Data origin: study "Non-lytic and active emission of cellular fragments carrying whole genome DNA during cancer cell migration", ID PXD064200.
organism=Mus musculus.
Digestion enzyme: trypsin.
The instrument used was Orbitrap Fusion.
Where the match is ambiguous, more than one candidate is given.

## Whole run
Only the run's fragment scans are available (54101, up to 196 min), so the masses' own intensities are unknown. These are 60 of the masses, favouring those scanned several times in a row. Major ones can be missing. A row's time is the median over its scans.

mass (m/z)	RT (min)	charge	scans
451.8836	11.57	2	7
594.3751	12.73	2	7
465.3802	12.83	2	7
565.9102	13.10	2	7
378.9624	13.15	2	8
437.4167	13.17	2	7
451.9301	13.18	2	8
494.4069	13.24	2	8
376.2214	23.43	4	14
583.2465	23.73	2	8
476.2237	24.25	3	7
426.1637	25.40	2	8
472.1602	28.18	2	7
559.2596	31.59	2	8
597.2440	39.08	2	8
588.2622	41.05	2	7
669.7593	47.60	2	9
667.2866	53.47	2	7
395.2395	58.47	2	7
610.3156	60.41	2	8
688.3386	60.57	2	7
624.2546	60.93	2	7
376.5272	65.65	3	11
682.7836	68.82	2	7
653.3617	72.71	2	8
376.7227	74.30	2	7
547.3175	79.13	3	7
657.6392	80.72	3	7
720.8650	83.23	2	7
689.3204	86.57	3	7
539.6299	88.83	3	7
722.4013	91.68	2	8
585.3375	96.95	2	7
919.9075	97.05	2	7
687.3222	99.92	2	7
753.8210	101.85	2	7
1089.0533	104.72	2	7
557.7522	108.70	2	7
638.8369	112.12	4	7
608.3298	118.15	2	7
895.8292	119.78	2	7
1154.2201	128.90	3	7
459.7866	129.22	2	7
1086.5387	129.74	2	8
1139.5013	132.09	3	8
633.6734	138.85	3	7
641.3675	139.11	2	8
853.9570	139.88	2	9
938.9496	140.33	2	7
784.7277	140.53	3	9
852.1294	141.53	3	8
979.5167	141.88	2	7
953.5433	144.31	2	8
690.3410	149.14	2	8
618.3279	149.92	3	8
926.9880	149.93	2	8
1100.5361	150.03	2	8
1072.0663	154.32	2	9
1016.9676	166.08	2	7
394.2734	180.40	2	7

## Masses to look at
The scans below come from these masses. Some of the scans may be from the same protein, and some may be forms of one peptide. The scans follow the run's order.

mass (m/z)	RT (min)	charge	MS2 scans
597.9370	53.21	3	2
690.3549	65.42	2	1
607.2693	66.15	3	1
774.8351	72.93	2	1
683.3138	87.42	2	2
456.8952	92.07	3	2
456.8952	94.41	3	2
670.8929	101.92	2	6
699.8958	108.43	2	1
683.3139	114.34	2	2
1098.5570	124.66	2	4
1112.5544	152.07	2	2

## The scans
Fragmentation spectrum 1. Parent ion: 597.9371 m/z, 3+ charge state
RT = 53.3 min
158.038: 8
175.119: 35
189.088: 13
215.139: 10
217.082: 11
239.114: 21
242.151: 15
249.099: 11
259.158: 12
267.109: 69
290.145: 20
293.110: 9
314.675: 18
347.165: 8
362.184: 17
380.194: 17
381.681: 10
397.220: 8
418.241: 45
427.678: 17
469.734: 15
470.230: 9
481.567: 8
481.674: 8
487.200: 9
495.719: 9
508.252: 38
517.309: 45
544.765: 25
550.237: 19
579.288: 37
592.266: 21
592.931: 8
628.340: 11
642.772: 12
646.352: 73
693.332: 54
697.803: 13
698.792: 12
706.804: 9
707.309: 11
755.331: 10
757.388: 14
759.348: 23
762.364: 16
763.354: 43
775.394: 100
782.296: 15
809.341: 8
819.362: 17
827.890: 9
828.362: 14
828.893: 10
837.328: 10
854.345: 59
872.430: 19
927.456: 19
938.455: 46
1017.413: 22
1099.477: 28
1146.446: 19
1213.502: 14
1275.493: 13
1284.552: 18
Potential peptides:
#1 HELQANC(+58.01)YEEVKDR (high)
What each peak is:
* 175.12 = y1
* 290.15 = y2
* 418.24 = y3
* 517.31 = y4
* 259.16 = y4^2+
* 646.35 = y5
* 775.39 = y6
* 938.46 = y7
* 469.73 = y7^2+
* 1099.48 = y8
* 550.24 = y8^2+
* 1213.50 = y9
* 1284.55 = y10
* 642.77 = y10^2+
* 706.80 = y11^2+
* 763.35 = y12^2+
* 267.11 = b2
* 380.19 = b3
* 508.25 = b4
* 579.29 = b5
* 693.33 = b6
* 347.17 = b6^2+
* 854.35 = b7
* 427.68 = b7^2+
* 1017.41 = b8
* 1146.45 = b9
* 1275.49 = b10
* 809.34 = b13^2+
* 628.34 = y5-H2O
* 314.68 = y5-H2O^2+
* 757.39 = y6-H2O
* 697.80 = y11-H2O^2+
* 819.36 = y13-NH3^2+
* 249.10 = b2-H2O
* 362.18 = b3-H2O
* 837.33 = b7-NH3
* 239.11 = a2
* 592.27 = parent-NH3^3+
* 242.15 = LQ internal
* 293.11 = YE internal
* 707.31 = y11^2+ isotope

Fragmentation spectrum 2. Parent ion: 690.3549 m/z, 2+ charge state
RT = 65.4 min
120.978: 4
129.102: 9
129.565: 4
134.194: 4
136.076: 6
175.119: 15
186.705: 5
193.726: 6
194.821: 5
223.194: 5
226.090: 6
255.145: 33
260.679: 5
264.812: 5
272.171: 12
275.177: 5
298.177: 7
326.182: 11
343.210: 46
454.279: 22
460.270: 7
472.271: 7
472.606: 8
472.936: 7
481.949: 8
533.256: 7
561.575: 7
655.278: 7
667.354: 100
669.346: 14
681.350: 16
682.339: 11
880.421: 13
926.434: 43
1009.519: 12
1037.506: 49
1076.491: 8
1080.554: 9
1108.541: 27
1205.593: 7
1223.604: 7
Potential peptides: unknown

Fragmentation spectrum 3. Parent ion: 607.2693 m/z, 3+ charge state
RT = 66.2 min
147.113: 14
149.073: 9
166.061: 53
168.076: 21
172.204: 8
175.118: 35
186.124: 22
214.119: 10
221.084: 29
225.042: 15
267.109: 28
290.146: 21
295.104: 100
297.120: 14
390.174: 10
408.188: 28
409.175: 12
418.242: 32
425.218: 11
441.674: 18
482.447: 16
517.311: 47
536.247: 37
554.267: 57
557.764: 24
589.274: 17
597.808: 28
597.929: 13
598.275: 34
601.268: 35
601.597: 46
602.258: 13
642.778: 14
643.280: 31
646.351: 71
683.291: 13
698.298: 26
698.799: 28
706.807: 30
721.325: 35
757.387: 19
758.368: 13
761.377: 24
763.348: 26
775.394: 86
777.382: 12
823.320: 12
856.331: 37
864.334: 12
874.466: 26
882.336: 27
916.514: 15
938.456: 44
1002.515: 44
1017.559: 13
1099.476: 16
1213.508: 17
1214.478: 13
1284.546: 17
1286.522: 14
Compared with scan 1, the neutral mass is about 28.00 Da heavier. Recurring here: that scan's y6, y7, y8, y9, y10, y10^2+, y11^2+ and y12^2+. Shifted by that mass: that scan's b2 to 295.10, b3 to 408.19, b4 to 536.25, b6 to 721.33, b7 to 882.34.
Potential peptides:
#1 (+27.99)-HELQANC(+58.01)YEEVKDR (fairly high)
What each peak is:
* 175.12 = y1
* 290.15 = y2
* 418.24 = y3
* 517.31 = y4
* 646.35 = y5
* 775.39 = y6
* 938.46 = y7
* 1099.48 = y8
* 1213.51 = y9
* 1284.55 = y10
* 642.78 = y10^2+
* 706.81 = y11^2+
* 763.35 = y12^2+
* 166.06 = b1
* 295.10 = b2
* 408.19 = b3
* 536.25 = b4
* 721.33 = b6
* 882.34 = b7
* 441.67 = b7^2+
* 757.39 = y6-H2O
* 758.37 = y6-NH3
* 698.30 = y11-NH3^2+
* 390.17 = b3-H2O
* 589.27 = b5-H2O
* 864.33 = b7-H2O
* 267.11 = a2
* 601.27 = parent-H2O^3+
* 601.60 = parent-NH3^3+
* 698.80 = y11-NH3^2+ isotope

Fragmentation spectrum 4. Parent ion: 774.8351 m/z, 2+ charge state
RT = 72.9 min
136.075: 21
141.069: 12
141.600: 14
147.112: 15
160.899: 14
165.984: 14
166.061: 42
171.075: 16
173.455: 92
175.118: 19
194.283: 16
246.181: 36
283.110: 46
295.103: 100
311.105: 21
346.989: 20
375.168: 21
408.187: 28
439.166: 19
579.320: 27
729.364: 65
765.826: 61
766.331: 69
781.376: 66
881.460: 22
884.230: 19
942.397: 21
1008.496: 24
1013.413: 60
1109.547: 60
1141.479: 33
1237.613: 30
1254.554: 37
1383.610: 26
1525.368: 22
Relative to scan 3, the neutral mass is about 271.13 Da lighter. The peaks in common include scan 3's b1, b2 and b3. Shifted by that mass: that scan's y3 to 147.11 (y1 here), y4 to 246.18 (y2 here), y10 to 1013.41 (y8 here).
Potential peptides:
#1 (+27.99)-HELQANC(+58.01)YEEVK (fairly high)
What each peak is:
* 147.11 = y1
* 246.18 = y2
* 1013.41 = y8
* 1141.48 = y9
* 1254.55 = y10
* 1383.61 = y11
* 166.06 = b1
* 295.10 = b2
* 408.19 = b3
* 765.83 = parent-H2O^2+
* 136.08 = immonium Y
* 766.33 = parent-H2O^2+ isotope

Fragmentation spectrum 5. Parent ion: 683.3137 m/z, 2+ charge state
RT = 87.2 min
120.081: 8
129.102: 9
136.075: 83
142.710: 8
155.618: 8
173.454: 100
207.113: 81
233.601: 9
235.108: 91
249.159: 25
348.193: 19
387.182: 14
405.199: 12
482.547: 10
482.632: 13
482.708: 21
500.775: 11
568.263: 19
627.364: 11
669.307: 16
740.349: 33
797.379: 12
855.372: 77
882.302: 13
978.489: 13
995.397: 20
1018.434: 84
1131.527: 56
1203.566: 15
Potential peptides:
#1 YALYDATYET(+27.99)K (fairly high)
What each peak is:
* 405.20 = y3
* 568.26 = y4
* 669.31 = y5
* 740.35 = y6
* 855.37 = y7
* 1018.43 = y8
* 1131.53 = y9
* 235.11 = b2
* 348.19 = b3
* 129.10 = y1-H2O
* 387.18 = y3-H2O
* 207.11 = a2
* 136.08 = immonium Y

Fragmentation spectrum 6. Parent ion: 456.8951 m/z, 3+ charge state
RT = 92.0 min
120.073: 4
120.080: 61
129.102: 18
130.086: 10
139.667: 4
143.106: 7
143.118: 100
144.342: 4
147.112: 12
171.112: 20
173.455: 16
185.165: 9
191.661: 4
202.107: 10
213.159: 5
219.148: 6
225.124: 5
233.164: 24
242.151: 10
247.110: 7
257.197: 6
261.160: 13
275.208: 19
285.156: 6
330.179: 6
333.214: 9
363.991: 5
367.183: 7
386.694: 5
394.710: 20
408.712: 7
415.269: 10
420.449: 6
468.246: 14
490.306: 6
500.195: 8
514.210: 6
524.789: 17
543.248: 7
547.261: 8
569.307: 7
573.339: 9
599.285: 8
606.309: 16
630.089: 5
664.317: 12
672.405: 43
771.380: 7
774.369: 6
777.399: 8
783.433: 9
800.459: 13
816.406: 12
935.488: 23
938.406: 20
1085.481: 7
Potential peptides:
#1 AVLFC(+58.01)LSEDK(+58.01)K (low)
What each peak is:
* 147.11 = y1
* 333.21 = y2
* 664.32 = y5
* 777.40 = y6
* 938.41 = y7
* 1085.48 = y8
* 543.25 = y8^2+
* 171.11 = b2
* 129.10 = y1-H2O
* 130.09 = y1-NH3
* 143.12 = a2
* 120.08 = immonium F

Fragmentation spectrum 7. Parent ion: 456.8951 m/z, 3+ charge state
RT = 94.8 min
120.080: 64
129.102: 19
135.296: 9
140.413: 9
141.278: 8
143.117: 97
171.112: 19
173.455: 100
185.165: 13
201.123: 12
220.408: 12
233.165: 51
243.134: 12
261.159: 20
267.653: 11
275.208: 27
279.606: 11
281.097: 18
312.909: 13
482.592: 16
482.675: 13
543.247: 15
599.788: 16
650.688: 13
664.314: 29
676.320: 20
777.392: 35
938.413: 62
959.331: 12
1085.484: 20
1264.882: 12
Potential peptides:
#1 AVLFC(+58.01)LSEDK(+58.01)K (very low)
What each peak is:
* 664.31 = y5
* 777.39 = y6
* 938.41 = y7
* 1085.48 = y8
* 543.25 = y8^2+
* 599.79 = y9^2+
* 171.11 = b2
* 129.10 = y1-H2O
* 143.12 = a2
* 201.12 = LS internal
* 233.17 = LF-CO internal
* 261.16 = LF internal
* 120.08 = immonium F

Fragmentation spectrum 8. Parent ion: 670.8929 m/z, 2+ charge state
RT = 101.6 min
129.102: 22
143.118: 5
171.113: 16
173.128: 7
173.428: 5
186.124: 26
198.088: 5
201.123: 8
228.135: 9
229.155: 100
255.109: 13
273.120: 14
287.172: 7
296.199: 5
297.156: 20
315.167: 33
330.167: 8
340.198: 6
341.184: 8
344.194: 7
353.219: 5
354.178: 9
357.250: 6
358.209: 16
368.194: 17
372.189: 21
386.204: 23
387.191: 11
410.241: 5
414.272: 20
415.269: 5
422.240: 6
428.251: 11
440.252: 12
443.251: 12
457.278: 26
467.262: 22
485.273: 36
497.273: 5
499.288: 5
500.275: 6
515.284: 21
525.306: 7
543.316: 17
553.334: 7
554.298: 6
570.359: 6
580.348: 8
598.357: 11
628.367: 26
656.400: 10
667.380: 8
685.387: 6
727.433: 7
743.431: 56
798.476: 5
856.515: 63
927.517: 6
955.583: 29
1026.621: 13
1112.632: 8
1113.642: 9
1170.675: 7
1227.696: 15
Potential peptides:
#1 LGGSAVISLEGKPL (high)
What each peak is:
* 229.16 = y2
* 357.25 = y3
* 414.27 = y4
* 543.32 = y5
* 656.40 = y6
* 743.43 = y7
* 856.52 = y8
* 955.58 = y9
* 1026.62 = y10
* 1170.68 = y12
* 1227.70 = y13
* 171.11 = b2
* 228.14 = b3
* 315.17 = b4
* 386.20 = b5
* 485.27 = b6
* 598.36 = b7
* 685.39 = b8
* 798.48 = b9
* 927.52 = b10
* 1112.63 = b12
* 525.31 = y5-H2O
* 297.16 = b4-H2O
* 368.19 = b5-H2O
* 467.26 = b6-H2O
* 580.35 = b7-H2O
* 667.38 = b8-H2O
* 143.12 = a2
* 287.17 = a4
* 358.21 = a5
* 457.28 = a6
* 570.36 = a7
* 173.13 = IS-CO internal
* 186.12 = GK internal
* 201.12 = IS internal
* 273.12 = GGSA internal
* 330.17 = SLE internal
* 387.19 = SLEG internal
* 428.25 = LEGK internal
* 443.25 = ISLE internal
* 1113.64 = b12 isotope

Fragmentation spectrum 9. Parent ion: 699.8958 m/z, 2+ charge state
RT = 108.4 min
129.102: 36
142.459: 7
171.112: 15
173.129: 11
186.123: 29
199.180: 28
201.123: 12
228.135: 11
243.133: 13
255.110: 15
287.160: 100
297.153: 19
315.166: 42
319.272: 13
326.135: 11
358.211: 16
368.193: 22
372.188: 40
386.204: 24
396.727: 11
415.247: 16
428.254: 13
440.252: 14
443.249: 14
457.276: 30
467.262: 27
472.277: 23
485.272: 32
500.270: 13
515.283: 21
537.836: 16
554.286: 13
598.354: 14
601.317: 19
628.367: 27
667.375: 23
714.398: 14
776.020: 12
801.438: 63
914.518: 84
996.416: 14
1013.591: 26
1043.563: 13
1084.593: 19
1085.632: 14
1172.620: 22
Potential peptides: not identified

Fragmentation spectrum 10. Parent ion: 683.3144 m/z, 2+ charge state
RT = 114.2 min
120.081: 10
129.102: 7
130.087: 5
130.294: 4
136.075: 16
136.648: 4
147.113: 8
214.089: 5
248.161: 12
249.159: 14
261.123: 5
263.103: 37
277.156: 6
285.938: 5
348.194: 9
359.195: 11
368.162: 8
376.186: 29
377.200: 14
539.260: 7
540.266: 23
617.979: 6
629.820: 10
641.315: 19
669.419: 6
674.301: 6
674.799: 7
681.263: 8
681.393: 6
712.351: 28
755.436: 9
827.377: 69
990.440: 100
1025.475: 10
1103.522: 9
Potential peptides:
#1 (+27.99)-YALYDATYETK (fairly high)
What each peak is:
* 147.11 = y1
* 248.16 = y2
* 377.20 = y3
* 540.27 = y4
* 641.32 = y5
* 712.35 = y6
* 827.38 = y7
* 990.44 = y8
* 1103.52 = y9
* 263.10 = b2
* 376.19 = b3
* 129.10 = y1-H2O
* 130.09 = y1-NH3
* 359.20 = y3-H2O
* 348.19 = a3
* 674.80 = parent-NH3^2+
* 249.16 = LY-CO internal
* 277.16 = LY internal
* 136.08 = immonium Y

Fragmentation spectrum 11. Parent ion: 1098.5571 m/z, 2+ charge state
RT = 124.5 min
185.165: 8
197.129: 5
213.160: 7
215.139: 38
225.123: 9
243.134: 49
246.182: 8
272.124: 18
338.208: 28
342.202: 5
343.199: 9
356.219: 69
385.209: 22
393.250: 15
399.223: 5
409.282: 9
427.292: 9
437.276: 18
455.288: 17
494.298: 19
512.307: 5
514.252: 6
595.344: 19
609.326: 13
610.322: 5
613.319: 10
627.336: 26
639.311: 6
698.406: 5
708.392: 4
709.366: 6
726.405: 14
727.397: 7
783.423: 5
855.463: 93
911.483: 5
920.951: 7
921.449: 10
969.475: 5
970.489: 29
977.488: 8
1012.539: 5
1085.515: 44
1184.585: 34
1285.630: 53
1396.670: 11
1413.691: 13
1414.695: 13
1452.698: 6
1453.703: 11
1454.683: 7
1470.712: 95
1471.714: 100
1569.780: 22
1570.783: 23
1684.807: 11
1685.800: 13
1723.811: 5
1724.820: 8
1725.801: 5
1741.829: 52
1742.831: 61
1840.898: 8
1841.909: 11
Potential peptides:
#1 EILVGDVGQTVDDPYTTFVK (high)
What each peak is:
* 246.18 = y2
* 393.25 = y3
* 494.30 = y4
* 595.34 = y5
* 855.46 = y7
* 970.49 = y8
* 1085.52 = y9
* 1184.59 = y10
* 1285.63 = y11
* 1413.69 = y12
* 1470.71 = y13
* 1569.78 = y14
* 1684.81 = y15
* 1741.83 = y16
* 1840.90 = y17
* 920.95 = y17^2+
* 977.49 = y18^2+
* 243.13 = b2
* 356.22 = b3
* 455.29 = b4
* 512.31 = b5
* 627.34 = b6
* 726.41 = b7
* 783.42 = b8
* 911.48 = b9
* 1012.54 = b10
* 1396.67 = y12-NH3
* 1452.70 = y13-H2O
* 1723.81 = y16-H2O
* 225.12 = b2-H2O
* 338.21 = b3-H2O
* 437.28 = b4-H2O
* 609.33 = b6-H2O
* 708.39 = b7-H2O
* 1685.80 = b16-NH3
* 215.14 = a2
* 427.29 = a4
* 698.41 = a7
* 185.17 = LV-CO internal
* 213.16 = LV internal
* 272.12 = VGD internal
* 385.21 = LVGD internal
* 921.45 = y17^2+ isotope
* 1414.70 = y12 isotope
* 1471.71 = y13 isotope
* 1570.78 = y14 isotope
* 1724.82 = y16-H2O isotope
* 1742.83 = y16 isotope
* 1841.91 = y17 isotope

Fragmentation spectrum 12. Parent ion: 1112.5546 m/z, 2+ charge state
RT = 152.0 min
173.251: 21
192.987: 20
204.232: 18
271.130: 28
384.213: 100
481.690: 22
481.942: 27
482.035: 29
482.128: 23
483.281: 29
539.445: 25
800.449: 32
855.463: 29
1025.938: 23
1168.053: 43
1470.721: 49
Potential peptides:
#1 (+27.99)-EILVGDVGQTVDDPYTTFVK (low)
What each peak is:
* 855.46 = y7
* 1470.72 = y13
* 271.13 = b2
* 384.21 = b3
* 483.28 = b4

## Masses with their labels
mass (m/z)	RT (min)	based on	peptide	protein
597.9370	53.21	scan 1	HELQANC(+58.01)YEEVKDR	Cfl1
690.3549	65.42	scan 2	unknown	-
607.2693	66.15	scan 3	(+27.99)-HELQANC(+58.01)YEEVKDR	Cfl1
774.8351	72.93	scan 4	(+27.99)-HELQANC(+58.01)YEEVK	Cfl1
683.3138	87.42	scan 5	YALYDATYET(+27.99)K	Cfl1 (or a close relative)
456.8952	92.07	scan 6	AVLFC(+58.01)LSEDK(+58.01)K (only a guess)	Cfl1, if the peptide is right
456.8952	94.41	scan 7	AVLFC(+58.01)LSEDK(+58.01)K (only a guess)	Cfl1, if the peptide is right
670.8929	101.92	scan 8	LGGSAVISLEGKPL	Cfl1
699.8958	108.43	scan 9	unknown	-
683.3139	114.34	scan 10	(+27.99)-YALYDATYETK	Cfl1 (or a close relative)
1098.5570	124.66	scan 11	EILVGDVGQTVDDPYTTFVK	Cfl1
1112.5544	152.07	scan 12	(+27.99)-EILVGDVGQTVDDPYTTFVK (only a guess)	Cfl1, if the peptide is right

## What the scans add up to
- Scans 1, 3, 4, 5, 8, 10 and 11: 5 peptides of Cofilin-1 (Cfl1, P18760). These scans cover residues 54-73, 82-92, 133-146 and 153-166 of its 166 residues. 1 of the peptides could also come from a close relative. Scans 6, 7 and 12 may belong here too.